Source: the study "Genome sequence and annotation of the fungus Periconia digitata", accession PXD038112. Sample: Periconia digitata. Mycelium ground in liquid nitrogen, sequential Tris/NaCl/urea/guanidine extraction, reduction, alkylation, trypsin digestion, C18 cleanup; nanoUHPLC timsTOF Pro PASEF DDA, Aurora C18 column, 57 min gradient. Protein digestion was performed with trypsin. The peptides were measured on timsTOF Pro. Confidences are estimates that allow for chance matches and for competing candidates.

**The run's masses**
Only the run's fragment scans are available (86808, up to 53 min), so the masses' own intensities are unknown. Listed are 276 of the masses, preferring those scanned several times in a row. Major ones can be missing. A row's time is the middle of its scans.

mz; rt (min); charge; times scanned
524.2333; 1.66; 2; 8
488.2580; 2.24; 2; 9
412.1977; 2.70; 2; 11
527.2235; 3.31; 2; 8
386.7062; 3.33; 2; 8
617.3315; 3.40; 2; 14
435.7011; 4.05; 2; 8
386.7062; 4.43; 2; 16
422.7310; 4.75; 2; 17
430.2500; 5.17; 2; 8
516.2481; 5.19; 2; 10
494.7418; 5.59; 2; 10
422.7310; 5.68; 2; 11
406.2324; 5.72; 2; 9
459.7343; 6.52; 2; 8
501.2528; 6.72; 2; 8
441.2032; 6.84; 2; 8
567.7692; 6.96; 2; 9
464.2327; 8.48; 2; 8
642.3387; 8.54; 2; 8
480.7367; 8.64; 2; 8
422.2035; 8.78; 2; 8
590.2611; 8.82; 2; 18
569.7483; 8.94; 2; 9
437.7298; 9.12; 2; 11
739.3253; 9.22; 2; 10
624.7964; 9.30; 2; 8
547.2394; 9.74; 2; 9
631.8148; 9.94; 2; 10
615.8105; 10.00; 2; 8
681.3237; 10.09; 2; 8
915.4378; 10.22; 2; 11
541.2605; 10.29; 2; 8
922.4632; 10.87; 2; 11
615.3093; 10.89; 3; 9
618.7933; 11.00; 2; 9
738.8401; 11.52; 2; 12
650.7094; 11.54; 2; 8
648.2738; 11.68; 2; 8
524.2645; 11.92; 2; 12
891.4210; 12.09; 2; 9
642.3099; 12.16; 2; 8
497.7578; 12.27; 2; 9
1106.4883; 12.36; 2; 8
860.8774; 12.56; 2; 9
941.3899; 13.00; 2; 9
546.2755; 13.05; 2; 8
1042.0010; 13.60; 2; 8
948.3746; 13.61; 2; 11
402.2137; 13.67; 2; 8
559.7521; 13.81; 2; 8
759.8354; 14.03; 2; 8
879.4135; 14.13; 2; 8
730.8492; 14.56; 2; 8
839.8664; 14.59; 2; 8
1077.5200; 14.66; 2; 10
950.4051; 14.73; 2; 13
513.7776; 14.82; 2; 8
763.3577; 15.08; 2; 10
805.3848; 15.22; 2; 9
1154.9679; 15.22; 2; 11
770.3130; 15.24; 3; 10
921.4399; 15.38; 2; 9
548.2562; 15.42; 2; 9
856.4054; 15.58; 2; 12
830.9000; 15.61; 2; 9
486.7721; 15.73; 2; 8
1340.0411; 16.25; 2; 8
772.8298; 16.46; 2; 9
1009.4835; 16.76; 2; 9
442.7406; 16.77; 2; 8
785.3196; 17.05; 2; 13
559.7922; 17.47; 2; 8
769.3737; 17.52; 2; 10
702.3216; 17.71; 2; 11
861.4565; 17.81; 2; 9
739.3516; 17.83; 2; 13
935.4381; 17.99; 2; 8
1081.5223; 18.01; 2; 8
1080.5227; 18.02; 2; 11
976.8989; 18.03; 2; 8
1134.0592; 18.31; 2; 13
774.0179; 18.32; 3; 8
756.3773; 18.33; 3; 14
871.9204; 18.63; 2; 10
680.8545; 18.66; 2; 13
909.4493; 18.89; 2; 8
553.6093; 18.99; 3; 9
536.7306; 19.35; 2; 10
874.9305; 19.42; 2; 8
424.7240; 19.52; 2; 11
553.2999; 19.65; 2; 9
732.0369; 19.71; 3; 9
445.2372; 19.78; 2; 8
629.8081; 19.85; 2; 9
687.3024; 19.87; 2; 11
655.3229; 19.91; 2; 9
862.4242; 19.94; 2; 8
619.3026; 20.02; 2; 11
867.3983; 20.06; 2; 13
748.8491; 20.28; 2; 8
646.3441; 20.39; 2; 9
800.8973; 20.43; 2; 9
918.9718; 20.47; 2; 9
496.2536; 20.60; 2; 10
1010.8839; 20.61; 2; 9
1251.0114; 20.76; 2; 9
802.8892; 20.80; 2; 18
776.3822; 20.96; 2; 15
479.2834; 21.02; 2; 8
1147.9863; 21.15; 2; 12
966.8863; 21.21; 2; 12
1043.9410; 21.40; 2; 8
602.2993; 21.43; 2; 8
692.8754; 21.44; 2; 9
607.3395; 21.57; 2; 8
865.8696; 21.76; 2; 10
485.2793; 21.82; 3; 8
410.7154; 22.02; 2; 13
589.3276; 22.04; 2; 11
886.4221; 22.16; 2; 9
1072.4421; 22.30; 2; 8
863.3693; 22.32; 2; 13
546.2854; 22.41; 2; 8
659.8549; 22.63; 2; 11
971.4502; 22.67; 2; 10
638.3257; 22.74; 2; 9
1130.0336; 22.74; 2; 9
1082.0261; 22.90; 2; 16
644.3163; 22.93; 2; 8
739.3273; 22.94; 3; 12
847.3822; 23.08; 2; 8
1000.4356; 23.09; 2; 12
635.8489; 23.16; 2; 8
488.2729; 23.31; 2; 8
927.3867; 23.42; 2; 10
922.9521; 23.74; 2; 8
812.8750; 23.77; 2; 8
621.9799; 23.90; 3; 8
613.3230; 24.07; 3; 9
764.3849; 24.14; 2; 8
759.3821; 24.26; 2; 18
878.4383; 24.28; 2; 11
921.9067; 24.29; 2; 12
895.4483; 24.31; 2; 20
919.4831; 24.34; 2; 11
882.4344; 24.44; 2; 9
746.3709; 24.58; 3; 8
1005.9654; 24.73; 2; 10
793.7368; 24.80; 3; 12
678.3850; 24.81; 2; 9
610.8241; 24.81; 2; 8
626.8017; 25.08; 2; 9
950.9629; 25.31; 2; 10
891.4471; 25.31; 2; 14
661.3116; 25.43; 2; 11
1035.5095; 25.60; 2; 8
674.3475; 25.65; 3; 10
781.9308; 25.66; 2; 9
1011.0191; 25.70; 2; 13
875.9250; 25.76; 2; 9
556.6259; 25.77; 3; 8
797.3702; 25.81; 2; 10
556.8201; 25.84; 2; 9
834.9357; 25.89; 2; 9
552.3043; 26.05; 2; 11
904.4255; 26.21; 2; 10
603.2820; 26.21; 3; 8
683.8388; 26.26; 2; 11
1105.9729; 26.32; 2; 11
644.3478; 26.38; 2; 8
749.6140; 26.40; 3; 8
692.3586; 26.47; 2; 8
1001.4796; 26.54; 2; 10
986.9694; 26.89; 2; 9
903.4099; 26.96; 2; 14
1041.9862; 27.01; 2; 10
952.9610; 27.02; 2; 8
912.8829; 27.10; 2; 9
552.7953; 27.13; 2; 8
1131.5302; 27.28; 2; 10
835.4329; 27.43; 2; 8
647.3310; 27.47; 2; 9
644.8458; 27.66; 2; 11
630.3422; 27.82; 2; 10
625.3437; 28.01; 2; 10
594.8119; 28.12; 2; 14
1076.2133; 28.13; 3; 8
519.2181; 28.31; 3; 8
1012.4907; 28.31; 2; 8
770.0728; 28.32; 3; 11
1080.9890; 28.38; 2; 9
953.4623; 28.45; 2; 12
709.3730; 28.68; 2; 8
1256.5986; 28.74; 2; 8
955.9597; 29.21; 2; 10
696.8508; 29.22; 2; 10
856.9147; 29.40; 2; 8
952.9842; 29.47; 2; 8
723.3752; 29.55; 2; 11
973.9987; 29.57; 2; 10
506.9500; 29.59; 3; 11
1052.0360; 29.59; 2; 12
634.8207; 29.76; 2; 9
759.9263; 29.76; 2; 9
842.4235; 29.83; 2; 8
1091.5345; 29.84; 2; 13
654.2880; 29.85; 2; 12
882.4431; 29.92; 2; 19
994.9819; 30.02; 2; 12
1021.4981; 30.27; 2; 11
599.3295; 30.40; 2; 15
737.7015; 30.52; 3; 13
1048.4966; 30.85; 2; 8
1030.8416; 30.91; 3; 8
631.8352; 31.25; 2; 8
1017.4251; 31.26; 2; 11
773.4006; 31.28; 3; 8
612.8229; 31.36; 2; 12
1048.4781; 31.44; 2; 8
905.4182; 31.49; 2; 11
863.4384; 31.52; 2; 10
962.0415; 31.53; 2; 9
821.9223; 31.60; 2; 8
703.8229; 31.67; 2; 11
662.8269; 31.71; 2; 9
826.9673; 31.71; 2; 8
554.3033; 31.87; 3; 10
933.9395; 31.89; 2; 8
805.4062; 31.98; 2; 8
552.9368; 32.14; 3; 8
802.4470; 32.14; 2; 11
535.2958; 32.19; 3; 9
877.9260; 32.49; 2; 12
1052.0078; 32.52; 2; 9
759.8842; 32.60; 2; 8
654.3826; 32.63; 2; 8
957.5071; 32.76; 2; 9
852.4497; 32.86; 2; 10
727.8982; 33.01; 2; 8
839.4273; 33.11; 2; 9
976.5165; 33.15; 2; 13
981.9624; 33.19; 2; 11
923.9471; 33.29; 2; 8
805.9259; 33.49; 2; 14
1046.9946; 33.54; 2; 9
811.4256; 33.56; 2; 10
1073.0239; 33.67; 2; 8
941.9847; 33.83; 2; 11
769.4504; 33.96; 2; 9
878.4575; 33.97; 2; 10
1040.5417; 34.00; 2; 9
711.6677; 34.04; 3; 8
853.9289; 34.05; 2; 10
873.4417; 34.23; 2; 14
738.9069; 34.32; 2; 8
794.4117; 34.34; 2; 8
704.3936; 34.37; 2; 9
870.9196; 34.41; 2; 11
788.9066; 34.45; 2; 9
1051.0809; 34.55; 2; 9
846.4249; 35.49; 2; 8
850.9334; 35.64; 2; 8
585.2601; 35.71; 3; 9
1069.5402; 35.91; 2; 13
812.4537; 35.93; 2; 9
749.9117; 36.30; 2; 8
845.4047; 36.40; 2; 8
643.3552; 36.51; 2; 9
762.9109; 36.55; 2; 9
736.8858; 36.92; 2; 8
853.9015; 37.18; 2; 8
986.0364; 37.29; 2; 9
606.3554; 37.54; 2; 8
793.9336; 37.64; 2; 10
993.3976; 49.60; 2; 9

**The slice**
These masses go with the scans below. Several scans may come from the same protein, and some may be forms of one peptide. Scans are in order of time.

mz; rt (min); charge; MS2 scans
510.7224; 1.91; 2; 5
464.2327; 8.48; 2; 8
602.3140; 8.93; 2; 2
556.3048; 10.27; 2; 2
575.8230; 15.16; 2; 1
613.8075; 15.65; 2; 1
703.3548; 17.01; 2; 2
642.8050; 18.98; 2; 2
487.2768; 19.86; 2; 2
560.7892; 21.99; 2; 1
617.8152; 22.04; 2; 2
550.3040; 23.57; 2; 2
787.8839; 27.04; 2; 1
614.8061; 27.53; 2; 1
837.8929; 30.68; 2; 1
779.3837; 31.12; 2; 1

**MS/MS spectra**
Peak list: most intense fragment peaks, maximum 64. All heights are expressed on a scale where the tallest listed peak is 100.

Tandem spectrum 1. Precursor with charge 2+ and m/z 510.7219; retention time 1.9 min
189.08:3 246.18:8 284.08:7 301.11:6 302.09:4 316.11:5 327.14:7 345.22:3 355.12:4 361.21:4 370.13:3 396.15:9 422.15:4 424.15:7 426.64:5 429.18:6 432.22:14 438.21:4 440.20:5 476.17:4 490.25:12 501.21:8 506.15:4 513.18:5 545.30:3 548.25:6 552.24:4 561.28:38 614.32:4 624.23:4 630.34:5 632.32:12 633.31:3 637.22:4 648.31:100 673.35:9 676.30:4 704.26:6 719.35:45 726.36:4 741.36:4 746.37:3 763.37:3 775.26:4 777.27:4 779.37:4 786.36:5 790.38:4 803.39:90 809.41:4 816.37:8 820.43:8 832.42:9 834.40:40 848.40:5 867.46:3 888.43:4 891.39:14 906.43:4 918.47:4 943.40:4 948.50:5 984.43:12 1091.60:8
Sequences that fit:
1) EGDASAEDVK	99%
Protein: 60S ribosomal protein L13 (PDIGIT_LOCUS13553, A0A9W4USL6)
Explained peaks: 246.18 (y2 +VK) | 361.21 (y3 +D) | 490.25 (y4 +E) | 561.28 (y5 +A) | 648.31 (y6 +S) | 719.35 (y7 +A) | 834.40 (y8 +D) | 891.39 (y9 +G) | 302.09 (b3 +EGD) | 775.26 (b8) | 816.37 (y8-H2O) | 284.08 (b3-H2O) | 355.12 (b4-H2O) | 513.18 (b6-H2O) | 316.11 (internal AED)

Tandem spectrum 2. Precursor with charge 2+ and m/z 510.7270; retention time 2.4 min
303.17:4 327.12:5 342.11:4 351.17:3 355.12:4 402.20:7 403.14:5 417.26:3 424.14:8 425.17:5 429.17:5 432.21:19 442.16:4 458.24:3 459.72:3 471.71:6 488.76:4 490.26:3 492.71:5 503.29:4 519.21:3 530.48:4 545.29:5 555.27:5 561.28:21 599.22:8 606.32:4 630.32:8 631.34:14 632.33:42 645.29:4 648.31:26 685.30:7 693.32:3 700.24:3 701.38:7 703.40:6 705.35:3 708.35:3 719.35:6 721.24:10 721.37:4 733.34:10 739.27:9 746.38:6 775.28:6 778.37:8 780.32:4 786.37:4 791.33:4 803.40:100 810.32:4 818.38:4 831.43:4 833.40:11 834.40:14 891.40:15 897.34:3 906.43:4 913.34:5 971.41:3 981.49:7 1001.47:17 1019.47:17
The same precursor as scan 1 and at about the same time. The peaks in common include scan 1's b8, y4, y5, y6, y7 and y9.
Sequences that fit:
1) EGDASAEDVK	99%
Protein: 60S ribosomal protein L13 (PDIGIT_LOCUS13553, A0A9W4USL6)
Explained peaks: 490.26 (y4) | 561.28 (y5 +A) | 648.31 (y6 +S) | 719.35 (y7 +A) | 891.40 (y9 +GD) | 775.28 (b8) | 630.32 (y6-H2O) | 351.17 (y7-H2O 2+) | 355.12 (b4-H2O) | 442.16 (b5-H2O)

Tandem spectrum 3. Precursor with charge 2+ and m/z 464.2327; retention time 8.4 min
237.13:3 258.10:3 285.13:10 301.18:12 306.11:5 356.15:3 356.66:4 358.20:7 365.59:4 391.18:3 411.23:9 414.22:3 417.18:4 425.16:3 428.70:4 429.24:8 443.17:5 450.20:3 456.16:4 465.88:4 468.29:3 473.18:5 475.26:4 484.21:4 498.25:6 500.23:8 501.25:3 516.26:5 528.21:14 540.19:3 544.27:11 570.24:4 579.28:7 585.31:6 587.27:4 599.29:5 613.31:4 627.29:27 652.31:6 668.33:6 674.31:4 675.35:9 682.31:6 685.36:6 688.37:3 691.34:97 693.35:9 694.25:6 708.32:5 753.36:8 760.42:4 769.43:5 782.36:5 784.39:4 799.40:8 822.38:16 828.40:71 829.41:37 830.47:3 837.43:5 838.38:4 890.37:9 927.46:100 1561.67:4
Sequences that fit:
1) VHFDQPGK	99%
Protein: 60S ribosomal protein L13 (PDIGIT_LOCUS13553, A0A9W4USL6)
Explained peaks: 301.18 (y3 +PGK) | 429.24 (y4 +Q) | 544.27 (y5 +D) | 691.34 (y6 +F) | 828.40 (y7 +H) | 627.29 (b5) | 391.18 (b7 2+ +PG) | 411.23 (y4-H2O) | 674.31 (y6-NH3) | 599.29 (a5)

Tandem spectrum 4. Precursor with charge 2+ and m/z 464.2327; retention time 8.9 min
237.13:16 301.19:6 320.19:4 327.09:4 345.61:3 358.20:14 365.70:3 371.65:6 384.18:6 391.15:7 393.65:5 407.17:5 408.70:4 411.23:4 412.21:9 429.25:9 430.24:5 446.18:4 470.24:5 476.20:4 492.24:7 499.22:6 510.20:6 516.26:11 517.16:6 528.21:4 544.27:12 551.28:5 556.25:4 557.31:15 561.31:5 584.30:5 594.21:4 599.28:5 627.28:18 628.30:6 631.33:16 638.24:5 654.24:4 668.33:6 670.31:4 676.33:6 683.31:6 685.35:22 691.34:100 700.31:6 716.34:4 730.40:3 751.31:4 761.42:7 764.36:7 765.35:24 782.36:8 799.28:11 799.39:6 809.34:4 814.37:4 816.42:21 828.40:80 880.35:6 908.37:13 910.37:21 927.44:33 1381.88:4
The same precursor as scan 3. Recurring here: that scan's b5, y3, y4, y5, y6 and y7.
Sequences that fit:
1) VHFDQPGK	99%
Protein: 60S ribosomal protein L13 (PDIGIT_LOCUS13553, A0A9W4USL6)
Explained peaks: 301.19 (y3 +PGK) | 429.25 (y4 +Q) | 544.27 (y5 +D) | 691.34 (y6 +F) | 828.40 (y7 +H) | 237.13 (b2 +VH) | 499.22 (b4 +FD) | 627.28 (b5 +Q) | 412.21 (y4-NH3)

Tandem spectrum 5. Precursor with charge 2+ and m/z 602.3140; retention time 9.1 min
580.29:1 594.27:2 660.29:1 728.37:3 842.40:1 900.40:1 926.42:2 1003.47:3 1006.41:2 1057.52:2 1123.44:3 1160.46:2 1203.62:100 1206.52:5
Sequences that fit:
1) RQNLSEESLK	60%
Protein: 60S ribosomal protein L13 (PDIGIT_LOCUS13553, A0A9W4USL6), if the peptide is right
Explained peaks: 728.37 (b6) | 1057.52 (b9 +ESL) | 926.42 (b8-H2O)

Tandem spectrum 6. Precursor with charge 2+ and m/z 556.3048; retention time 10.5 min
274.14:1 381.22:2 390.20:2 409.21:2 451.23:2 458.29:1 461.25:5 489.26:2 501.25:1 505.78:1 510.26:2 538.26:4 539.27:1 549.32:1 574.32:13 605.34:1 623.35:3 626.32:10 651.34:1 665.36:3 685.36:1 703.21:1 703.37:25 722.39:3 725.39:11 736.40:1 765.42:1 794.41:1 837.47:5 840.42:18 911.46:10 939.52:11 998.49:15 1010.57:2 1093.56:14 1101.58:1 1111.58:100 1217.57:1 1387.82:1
Sequences that fit:
1) TATLVHVDQK	99%
Protein: ML-like domain-containing protein (PDIGIT_LOCUS8305, A0A9W4XRU7)
Explained peaks: 390.20 (y3 +DQK) | 489.26 (y4 +V) | 626.32 (y5 +H) | 725.39 (y6 +V) | 939.52 (y8 +TL) | 1010.57 (y9 +A) | 505.78 (y9 2+) | 274.14 (b3 +TAT) | 623.35 (b6 +LVH) | 605.34 (b6-H2O)

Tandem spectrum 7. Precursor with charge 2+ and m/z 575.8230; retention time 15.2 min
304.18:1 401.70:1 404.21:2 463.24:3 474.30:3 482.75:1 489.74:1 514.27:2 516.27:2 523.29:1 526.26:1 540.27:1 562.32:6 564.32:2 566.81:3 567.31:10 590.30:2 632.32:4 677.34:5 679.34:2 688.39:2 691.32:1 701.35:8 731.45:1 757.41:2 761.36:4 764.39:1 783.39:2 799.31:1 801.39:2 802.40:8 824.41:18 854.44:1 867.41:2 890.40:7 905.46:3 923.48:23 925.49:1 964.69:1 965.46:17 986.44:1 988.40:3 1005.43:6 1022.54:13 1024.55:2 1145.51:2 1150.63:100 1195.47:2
Sequences that fit:
1) KVVFDVAGTSK	99%
Protein: ML-like domain-containing protein (PDIGIT_LOCUS8305, A0A9W4XRU7)
Explained peaks: 463.24 (y5) | 562.32 (y6 +V) | 677.34 (y7 +D) | 824.41 (y8 +F) | 923.48 (y9 +V) | 1022.54 (y10 +V) | 474.30 (b4) | 688.39 (b6 +DV) | 905.46 (y9-H2O) | 566.81 (precursor-H2O 2+) | 567.31 (precursor-NH3 2+) | 1150.63 (precursor)

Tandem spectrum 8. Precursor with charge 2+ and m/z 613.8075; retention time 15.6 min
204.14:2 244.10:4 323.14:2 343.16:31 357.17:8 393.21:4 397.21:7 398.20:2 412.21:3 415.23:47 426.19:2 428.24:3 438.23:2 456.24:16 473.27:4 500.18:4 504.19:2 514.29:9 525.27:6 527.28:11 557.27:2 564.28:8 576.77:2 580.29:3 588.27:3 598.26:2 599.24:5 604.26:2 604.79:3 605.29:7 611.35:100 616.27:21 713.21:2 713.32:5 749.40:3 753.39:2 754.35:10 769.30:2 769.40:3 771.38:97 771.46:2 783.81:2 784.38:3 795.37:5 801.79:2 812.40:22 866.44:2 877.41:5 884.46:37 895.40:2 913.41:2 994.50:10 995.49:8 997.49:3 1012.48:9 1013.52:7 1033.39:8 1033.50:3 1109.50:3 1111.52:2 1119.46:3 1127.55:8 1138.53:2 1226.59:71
Sequences that fit:
1) VDQLC[Carbamidomethyl]PVPNGK	99%
Protein: ML-like domain-containing protein (PDIGIT_LOCUS8305, A0A9W4XRU7)
Explained peaks: 415.23 (y4) | 514.29 (y5 +V) | 611.35 (y6 +P) | 771.38 (y7 +C[Carbamidomethyl]) | 884.46 (y8 +L) | 1127.55 (y10 +DQ) | 564.28 (y10 2+) | 343.16 (b3 +VDQ) | 456.24 (b4 +L) | 616.27 (b5 +C[Carbamidomethyl]) | 713.32 (b6 +P) | 812.40 (b7 +V) | 397.21 (y4-H2O) | 398.20 (y4-NH3) | 754.35 (y7-NH3) | 995.49 (y9-NH3) | 438.23 (b4-H2O) | 598.26 (b5-H2O) | 599.24 (b5-NH3) | 795.37 (b7-NH3) | 428.24 (a4) | 588.27 (a5) | 605.29 (precursor-NH3 2+)

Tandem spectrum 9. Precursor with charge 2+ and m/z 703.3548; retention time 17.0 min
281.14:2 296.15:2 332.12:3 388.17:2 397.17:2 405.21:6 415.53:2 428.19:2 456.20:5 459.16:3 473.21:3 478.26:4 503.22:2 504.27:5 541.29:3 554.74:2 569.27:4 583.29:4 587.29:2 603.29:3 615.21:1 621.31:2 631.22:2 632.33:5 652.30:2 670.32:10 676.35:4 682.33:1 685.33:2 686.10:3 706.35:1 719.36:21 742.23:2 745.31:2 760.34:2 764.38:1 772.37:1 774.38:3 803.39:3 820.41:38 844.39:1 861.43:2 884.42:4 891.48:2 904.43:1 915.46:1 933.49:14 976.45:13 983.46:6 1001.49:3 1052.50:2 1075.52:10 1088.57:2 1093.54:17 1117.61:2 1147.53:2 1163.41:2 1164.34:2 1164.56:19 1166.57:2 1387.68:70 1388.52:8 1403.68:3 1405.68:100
Sequences that fit:
1) QLAC[Carbamidomethyl]ITSQVSNGK	99%
Protein: ML-like domain-containing protein (PDIGIT_LOCUS8305, A0A9W4XRU7)
Explained peaks: 405.21 (y4) | 504.27 (y5 +V) | 632.33 (y6 +Q) | 719.36 (y7 +S) | 820.41 (y8 +T) | 933.49 (y9 +I) | 1093.54 (y10 +C[Carbamidomethyl]) | 1164.56 (y11 +A) | 473.21 (b4) | 774.38 (b7 +ITS) | 1001.49 (b9 +QV) | 803.39 (y8-NH3) | 1075.52 (y10-H2O) | 1147.53 (y11-NH3) | 296.15 (b3-NH3) | 456.20 (b4-NH3) | 569.27 (b5-NH3) | 670.32 (b6-NH3) | 884.42 (b8-H2O)
Likely also present: MAEVDGQLEAESK (2+), giving 332.12 (b3) | 676.35 (y6) | 844.39 (b8) | 976.45 (y9)

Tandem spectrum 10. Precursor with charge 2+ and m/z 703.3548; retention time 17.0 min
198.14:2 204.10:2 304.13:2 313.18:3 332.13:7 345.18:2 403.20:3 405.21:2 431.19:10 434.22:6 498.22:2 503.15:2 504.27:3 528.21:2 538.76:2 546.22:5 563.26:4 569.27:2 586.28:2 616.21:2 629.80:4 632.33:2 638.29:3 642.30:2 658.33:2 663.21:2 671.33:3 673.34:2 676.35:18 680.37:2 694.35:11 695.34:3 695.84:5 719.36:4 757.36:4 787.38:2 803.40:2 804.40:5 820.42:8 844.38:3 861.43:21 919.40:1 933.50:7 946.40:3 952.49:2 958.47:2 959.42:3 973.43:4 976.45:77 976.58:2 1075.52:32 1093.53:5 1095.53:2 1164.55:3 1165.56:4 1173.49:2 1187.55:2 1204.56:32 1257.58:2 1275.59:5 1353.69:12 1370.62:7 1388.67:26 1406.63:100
The same precursor as scan 9 and at about the same time. The peaks in common include that scan's y4, y5, y6, y7, y8, y9, y10 and y11.
Sequences that fit:
1) QLAC[Carbamidomethyl]ITSQVSNGK	99%
Protein: ML-like domain-containing protein (PDIGIT_LOCUS8305, A0A9W4XRU7)
Explained peaks: 405.21 (y4) | 504.27 (y5 +V) | 632.33 (y6 +Q) | 719.36 (y7 +S) | 820.42 (y8 +T) | 933.50 (y9 +I) | 1093.53 (y10 +C[Carbamidomethyl]) | 1164.55 (y11 +A) | 803.40 (y8-NH3) | 1075.52 (y10-H2O) | 538.76 (y10-NH3 2+) | 569.27 (b5-NH3) | 757.36 (b7-NH3) | 694.35 (precursor-H2O 2+) | 1165.56 (y11 M+1)
Likely also present: MAEVDGQLEAESK (2+), giving 332.13 (b3) | 434.22 (y4) | 546.22 (b5) | 676.35 (y6) | 844.38 (b8) | 861.43 (y8) | 973.43 (b9) | 976.45 (y9) | 1204.56 (y11)

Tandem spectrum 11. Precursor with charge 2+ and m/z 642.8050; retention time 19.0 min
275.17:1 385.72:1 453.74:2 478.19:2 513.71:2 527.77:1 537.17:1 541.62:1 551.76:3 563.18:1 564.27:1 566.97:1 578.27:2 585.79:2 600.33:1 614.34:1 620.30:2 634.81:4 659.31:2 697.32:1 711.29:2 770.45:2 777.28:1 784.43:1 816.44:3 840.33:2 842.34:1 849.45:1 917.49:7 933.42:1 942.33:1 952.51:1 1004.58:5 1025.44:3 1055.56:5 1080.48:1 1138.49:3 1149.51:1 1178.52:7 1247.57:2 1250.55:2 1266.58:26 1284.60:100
Sequences that fit:
1) DDHTELENALK	90%
Protein: Box C/D snoRNA protein 1 (PDIGIT_LOCUS710, A0A9W4U1H3)
Explained peaks: 816.44 (y7) | 917.49 (y8 +T) | 527.77 (y9 2+ +H) | 711.29 (b6) | 840.33 (b7 +E) | 1138.49 (b10 +NAL) | 1284.60 (precursor)

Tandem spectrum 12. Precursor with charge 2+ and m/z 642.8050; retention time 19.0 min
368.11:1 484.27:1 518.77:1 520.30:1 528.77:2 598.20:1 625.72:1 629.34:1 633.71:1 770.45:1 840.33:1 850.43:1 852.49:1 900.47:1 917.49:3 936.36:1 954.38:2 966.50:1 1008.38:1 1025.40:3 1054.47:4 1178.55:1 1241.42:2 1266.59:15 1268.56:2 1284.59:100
Sequences that fit:
1) DDHTELENALK	90%
Protein: Box C/D snoRNA protein 1 (PDIGIT_LOCUS710, A0A9W4U1H3)
Explained peaks: 917.49 (y8) | 368.11 (b3 +DDH) | 598.20 (b5 +TE) | 840.33 (b7 +LE) | 954.38 (b8 +N) | 1025.40 (b9 +A) | 900.47 (y8-NH3) | 518.77 (y9-H2O 2+) | 936.36 (b8-H2O) | 1008.38 (b9-NH3) | 1284.59 (precursor)

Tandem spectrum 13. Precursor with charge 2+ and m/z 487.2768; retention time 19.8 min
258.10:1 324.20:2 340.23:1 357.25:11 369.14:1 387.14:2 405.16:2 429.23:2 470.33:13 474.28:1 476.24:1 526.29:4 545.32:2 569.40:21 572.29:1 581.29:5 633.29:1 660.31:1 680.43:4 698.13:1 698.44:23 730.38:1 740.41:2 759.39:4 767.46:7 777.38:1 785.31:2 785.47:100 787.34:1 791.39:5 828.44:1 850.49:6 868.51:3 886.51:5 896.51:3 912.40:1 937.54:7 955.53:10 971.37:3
Sequences that fit:
1) STSEVLPIK	99%
Protein: 60S ribosomal protein L13 (PDIGIT_LOCUS13553, A0A9W4USL6)
Explained peaks: 357.25 (y3 +PIK) | 470.33 (y4 +L) | 569.40 (y5 +V) | 698.44 (y6 +E) | 785.47 (y7 +S) | 886.51 (y8 +T) | 405.16 (b4) | 680.43 (y6-H2O) | 767.46 (y7-H2O) | 868.51 (y8-H2O) | 387.14 (b4-H2O) | 429.23 (internal SEVL)

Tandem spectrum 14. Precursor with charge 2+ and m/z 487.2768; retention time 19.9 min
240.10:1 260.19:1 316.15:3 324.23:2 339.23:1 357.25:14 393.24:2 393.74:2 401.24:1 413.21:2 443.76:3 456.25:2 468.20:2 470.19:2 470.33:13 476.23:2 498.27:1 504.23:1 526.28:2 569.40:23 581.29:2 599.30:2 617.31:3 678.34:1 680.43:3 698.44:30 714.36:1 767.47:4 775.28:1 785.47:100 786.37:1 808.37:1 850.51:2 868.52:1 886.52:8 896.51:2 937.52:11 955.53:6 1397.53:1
Same precursor as scan 13 and at about the same time. Recurring here: that scan's y3, y4, y5, y6, y7 and y8.
Sequences that fit:
1) STSEVLPIK	99%
Protein: 60S ribosomal protein L13 (PDIGIT_LOCUS13553, A0A9W4USL6)
Explained peaks: 260.19 (y2 +IK) | 357.25 (y3 +P) | 470.33 (y4 +L) | 569.40 (y5 +V) | 698.44 (y6 +E) | 785.47 (y7 +S) | 393.24 (y7 2+) | 886.52 (y8 +T) | 443.76 (y8 2+) | 504.23 (b5) | 617.31 (b6 +L) | 714.36 (b7 +P) | 339.23 (y3-H2O) | 680.43 (y6-H2O) | 767.47 (y7-H2O) | 868.52 (y8-H2O) | 599.30 (b6-H2O) | 476.23 (a5) | 316.15 (internal SEV) | 324.23 (internal LPI)

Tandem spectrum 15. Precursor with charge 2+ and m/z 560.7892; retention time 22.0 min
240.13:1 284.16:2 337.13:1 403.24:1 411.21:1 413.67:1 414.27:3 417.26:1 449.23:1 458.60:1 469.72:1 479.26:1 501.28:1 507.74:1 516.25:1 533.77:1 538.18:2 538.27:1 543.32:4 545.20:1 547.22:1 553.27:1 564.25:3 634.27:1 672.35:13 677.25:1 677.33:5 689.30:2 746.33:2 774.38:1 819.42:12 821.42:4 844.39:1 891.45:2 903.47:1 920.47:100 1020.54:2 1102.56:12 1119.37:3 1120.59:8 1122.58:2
Sequences that fit:
1) TVTFEEGPIK	99%
Protein: 60S ribosomal protein L13 (PDIGIT_LOCUS13553, A0A9W4USL6)
Explained peaks: 414.27 (y4) | 543.32 (y5 +E) | 672.35 (y6 +E) | 819.42 (y7 +F) | 920.47 (y8 +T) | 449.23 (b4) | 284.16 (b3-H2O) | 689.30 (b6-H2O) | 746.33 (b7-H2O)

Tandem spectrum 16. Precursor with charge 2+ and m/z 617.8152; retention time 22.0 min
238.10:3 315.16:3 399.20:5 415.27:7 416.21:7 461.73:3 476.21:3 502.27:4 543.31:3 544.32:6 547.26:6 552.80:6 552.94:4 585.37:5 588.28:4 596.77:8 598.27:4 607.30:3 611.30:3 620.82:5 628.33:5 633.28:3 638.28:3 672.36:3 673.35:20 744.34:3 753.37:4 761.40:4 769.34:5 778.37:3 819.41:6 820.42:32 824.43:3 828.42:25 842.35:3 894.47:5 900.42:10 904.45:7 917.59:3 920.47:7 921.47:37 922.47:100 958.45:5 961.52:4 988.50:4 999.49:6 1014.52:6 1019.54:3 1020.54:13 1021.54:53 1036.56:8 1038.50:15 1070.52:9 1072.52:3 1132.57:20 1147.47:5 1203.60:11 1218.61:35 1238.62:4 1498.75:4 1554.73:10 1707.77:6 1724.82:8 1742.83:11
Against scan 15, this peptide measures about 114.05 Da heavier. The peaks in common include scan 15's y5, y6, y7 and y8.
Sequences that fit:
1) NTVTFEEGPIK	90%
Protein: 60S ribosomal protein L13 (PDIGIT_LOCUS13553, A0A9W4USL6)
Explained peaks: 543.31 (y5) | 672.36 (y6 +E) | 819.41 (y7 +F) | 920.47 (y8 +T) | 1019.54 (y9 +V) | 315.16 (b3 +NTV) | 416.21 (b4 +T) | 1070.52 (b10-H2O)

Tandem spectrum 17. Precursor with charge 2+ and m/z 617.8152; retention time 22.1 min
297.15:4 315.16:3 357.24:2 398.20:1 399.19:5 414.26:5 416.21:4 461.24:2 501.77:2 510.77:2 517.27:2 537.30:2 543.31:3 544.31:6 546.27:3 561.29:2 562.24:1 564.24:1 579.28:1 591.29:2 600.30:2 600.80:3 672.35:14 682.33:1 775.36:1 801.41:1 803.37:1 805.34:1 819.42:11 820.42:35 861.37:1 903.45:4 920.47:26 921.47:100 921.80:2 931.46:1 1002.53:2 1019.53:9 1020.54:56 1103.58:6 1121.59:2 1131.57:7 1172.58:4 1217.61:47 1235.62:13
The same precursor as scan 16 and at about the same time. Recurring here: that scan's b3, b4, y5, y6, y7, y8 and y9.
Sequences that fit:
1) NTVTFEEGPIK	99%
Protein: 60S ribosomal protein L13 (PDIGIT_LOCUS13553, A0A9W4USL6)
Explained peaks: 357.24 (y3 +PIK) | 414.26 (y4 +G) | 543.31 (y5 +E) | 672.35 (y6 +E) | 819.42 (y7 +F) | 920.47 (y8 +T) | 1019.53 (y9 +V) | 315.16 (b3 +NTV) | 416.21 (b4 +T) | 801.41 (y7-H2O) | 903.45 (y8-NH3) | 501.77 (y9-NH3 2+) | 297.15 (b3-H2O) | 398.20 (b4-H2O) | 399.19 (b4-NH3)

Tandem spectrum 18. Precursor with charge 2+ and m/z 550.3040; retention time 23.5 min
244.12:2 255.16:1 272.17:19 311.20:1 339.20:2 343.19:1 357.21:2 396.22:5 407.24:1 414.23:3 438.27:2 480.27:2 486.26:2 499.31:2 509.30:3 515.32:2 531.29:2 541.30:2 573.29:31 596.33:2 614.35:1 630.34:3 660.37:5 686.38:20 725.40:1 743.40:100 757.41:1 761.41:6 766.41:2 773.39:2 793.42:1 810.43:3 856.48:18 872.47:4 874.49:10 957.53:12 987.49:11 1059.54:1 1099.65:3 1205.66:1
Sequences that fit:
1) AATIGISVDPR	99%
Protein: 60S ribosomal protein L13 (PDIGIT_LOCUS13553, A0A9W4USL6)
Explained peaks: 272.17 (y2 +PR) | 486.26 (y4 +VD) | 573.29 (y5 +S) | 686.38 (y6 +I) | 743.40 (y7 +G) | 856.48 (y8 +I) | 957.53 (y9 +T) | 244.12 (b3 +AAT) | 357.21 (b4 +I) | 414.23 (b5 +G) | 614.35 (b7 +IS) | 725.40 (y7-H2O) | 339.20 (b4-H2O) | 396.22 (b5-H2O) | 509.30 (b6-H2O) | 596.33 (b7-H2O) | 810.43 (b9-H2O) | 541.30 (precursor-H2O 2+) | 343.19 (internal ATIG)

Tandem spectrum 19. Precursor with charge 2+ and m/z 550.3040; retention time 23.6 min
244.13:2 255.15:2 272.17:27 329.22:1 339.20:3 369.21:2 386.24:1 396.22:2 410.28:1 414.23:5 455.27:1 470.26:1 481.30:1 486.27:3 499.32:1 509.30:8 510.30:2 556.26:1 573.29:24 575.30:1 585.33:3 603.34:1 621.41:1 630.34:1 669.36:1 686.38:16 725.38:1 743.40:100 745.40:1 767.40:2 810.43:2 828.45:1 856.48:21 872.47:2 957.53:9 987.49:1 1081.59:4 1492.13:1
The same precursor as scan 18 and at about the same time. The peaks in common include scan 18's b5, y2, y4, y5, y6, y7, y8 and y9.
Sequences that fit:
1) AATIGISVDPR	99%
Protein: 60S ribosomal protein L13 (PDIGIT_LOCUS13553, A0A9W4USL6)
Explained peaks: 272.17 (y2 +PR) | 486.27 (y4 +VD) | 573.29 (y5 +S) | 686.38 (y6 +I) | 743.40 (y7 +G) | 856.48 (y8 +I) | 957.53 (y9 +T) | 244.13 (b3 +AAT) | 414.23 (b5 +IG) | 828.45 (b9) | 725.38 (y7-H2O) | 470.26 (y9-H2O 2+) | 339.20 (b4-H2O) | 396.22 (b5-H2O) | 509.30 (b6-H2O) | 810.43 (b9-H2O) | 386.24 (a5)

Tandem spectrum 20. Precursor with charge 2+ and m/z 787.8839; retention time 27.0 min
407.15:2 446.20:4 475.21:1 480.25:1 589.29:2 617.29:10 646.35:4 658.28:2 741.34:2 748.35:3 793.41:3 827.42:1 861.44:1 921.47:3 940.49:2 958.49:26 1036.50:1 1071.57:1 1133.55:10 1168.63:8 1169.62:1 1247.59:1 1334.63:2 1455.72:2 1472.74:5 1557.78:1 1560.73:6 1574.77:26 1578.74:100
Sequences that fit:
1) AGYDPIPLTEQNTR	90%
Protein: ML-like domain-containing protein (PDIGIT_LOCUS8305, A0A9W4XRU7)
Explained peaks: 748.35 (y6) | 861.44 (y7 +L) | 958.49 (y8 +P) | 1071.57 (y9 +I) | 1168.63 (y10 +P) | 407.15 (b4) | 617.29 (b6 +PI) | 827.42 (b8 +PL) | 589.29 (a6) | 1574.77 (precursor)

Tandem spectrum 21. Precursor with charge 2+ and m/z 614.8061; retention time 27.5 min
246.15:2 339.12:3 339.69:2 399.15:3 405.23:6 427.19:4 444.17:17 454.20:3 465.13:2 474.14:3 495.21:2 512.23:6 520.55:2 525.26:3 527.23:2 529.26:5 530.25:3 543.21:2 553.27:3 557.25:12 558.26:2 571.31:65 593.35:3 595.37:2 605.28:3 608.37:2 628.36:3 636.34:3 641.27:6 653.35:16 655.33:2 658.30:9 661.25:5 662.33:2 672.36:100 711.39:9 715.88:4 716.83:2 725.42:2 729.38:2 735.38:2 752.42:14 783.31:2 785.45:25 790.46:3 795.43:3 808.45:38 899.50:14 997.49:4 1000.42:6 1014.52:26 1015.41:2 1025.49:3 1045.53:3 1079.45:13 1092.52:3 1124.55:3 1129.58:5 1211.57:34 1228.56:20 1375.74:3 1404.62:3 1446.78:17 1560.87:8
Sequences that fit:
1) DVDNLTPLDAR	99%
Protein: ML-like domain-containing protein (PDIGIT_LOCUS8305, A0A9W4XRU7)
Explained peaks: 571.31 (y5) | 672.36 (y6 +T) | 785.45 (y7 +L) | 899.50 (y8 +N) | 1014.52 (y9 +D) | 444.17 (b4) | 557.25 (b5 +L) | 658.30 (b6 +T) | 655.33 (y6-NH3) | 997.49 (y9-NH3) | 641.27 (b6-NH3) | 529.26 (a5)

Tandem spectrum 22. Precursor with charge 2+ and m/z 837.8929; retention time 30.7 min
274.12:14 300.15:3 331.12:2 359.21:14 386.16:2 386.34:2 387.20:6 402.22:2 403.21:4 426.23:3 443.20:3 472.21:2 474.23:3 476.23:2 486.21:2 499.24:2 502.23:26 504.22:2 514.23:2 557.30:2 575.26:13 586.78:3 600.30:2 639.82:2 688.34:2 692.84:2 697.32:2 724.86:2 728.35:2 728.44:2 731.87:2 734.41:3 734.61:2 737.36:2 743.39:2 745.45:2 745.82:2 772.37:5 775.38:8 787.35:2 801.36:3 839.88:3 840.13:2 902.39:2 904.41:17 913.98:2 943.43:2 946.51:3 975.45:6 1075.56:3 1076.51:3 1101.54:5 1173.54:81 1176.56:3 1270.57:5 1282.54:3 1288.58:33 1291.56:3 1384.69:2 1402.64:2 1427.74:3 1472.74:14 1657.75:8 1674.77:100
Sequences that fit: no confident match

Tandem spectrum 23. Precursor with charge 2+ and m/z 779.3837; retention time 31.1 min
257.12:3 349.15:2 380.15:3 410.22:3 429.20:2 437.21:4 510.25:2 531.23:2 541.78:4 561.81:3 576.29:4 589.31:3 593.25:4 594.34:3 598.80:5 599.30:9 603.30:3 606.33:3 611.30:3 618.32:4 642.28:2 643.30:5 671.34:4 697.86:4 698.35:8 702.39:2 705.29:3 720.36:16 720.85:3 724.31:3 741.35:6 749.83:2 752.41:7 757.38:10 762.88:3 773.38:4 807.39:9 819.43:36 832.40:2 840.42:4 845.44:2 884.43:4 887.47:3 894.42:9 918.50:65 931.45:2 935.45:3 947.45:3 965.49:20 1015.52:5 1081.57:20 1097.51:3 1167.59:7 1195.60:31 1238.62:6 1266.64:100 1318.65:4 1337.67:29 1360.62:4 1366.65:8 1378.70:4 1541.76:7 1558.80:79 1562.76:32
Sequences that fit: none found

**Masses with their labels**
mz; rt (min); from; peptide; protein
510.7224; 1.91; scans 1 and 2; EGDASAEDVK; 60S ribosomal protein L13 (A0A9W4USL6)
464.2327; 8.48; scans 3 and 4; VHFDQPGK; 60S ribosomal protein L13 (A0A9W4USL6)
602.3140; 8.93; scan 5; RQNLSEESLK (uncertain); 60S ribosomal protein L13 (A0A9W4USL6), if the peptide is right
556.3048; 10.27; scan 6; TATLVHVDQK; ML-like domain-containing protein (A0A9W4XRU7)
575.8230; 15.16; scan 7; KVVFDVAGTSK; ML-like domain-containing protein (A0A9W4XRU7)
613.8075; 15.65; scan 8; VDQLC[Carbamidomethyl]PVPNGK; ML-like domain-containing protein (A0A9W4XRU7)
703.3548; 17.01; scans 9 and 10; QLAC[Carbamidomethyl]ITSQVSNGK; ML-like domain-containing protein (A0A9W4XRU7)
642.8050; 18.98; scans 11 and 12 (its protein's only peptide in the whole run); DDHTELENALK; Box C/D snoRNA protein 1 (A0A9W4U1H3) (rests on one peptide)
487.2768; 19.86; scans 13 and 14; STSEVLPIK; 60S ribosomal protein L13 (A0A9W4USL6)
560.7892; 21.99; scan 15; TVTFEEGPIK; 60S ribosomal protein L13 (A0A9W4USL6)
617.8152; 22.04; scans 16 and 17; NTVTFEEGPIK; 60S ribosomal protein L13 (A0A9W4USL6)
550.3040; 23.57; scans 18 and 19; AATIGISVDPR; 60S ribosomal protein L13 (A0A9W4USL6)
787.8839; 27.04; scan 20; AGYDPIPLTEQNTR; ML-like domain-containing protein (A0A9W4XRU7)
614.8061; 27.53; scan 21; DVDNLTPLDAR; ML-like domain-containing protein (A0A9W4XRU7)
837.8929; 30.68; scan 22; unknown; -
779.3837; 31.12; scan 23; unknown; -

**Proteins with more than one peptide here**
- Scans 1, 2, 3, 4, 13, 14, 15, 16, 17, 18 and 19: 6 peptides of 60S ribosomal protein L13 (PDIGIT_LOCUS13553, A0A9W4USL6). These scans cover residues 24-31, 90-100, 135-144 and 153-172 of its 213 residues. Scan 5 may belong here too.
- Scans 6, 7, 8, 9, 10, 20 and 21: 6 peptides of ML-like domain-containing protein (PDIGIT_LOCUS8305, A0A9W4XRU7). These scans cover residues 59-69, 101-111, 154-166, 276-285, 617-627 and 650-663 of its 736 residues.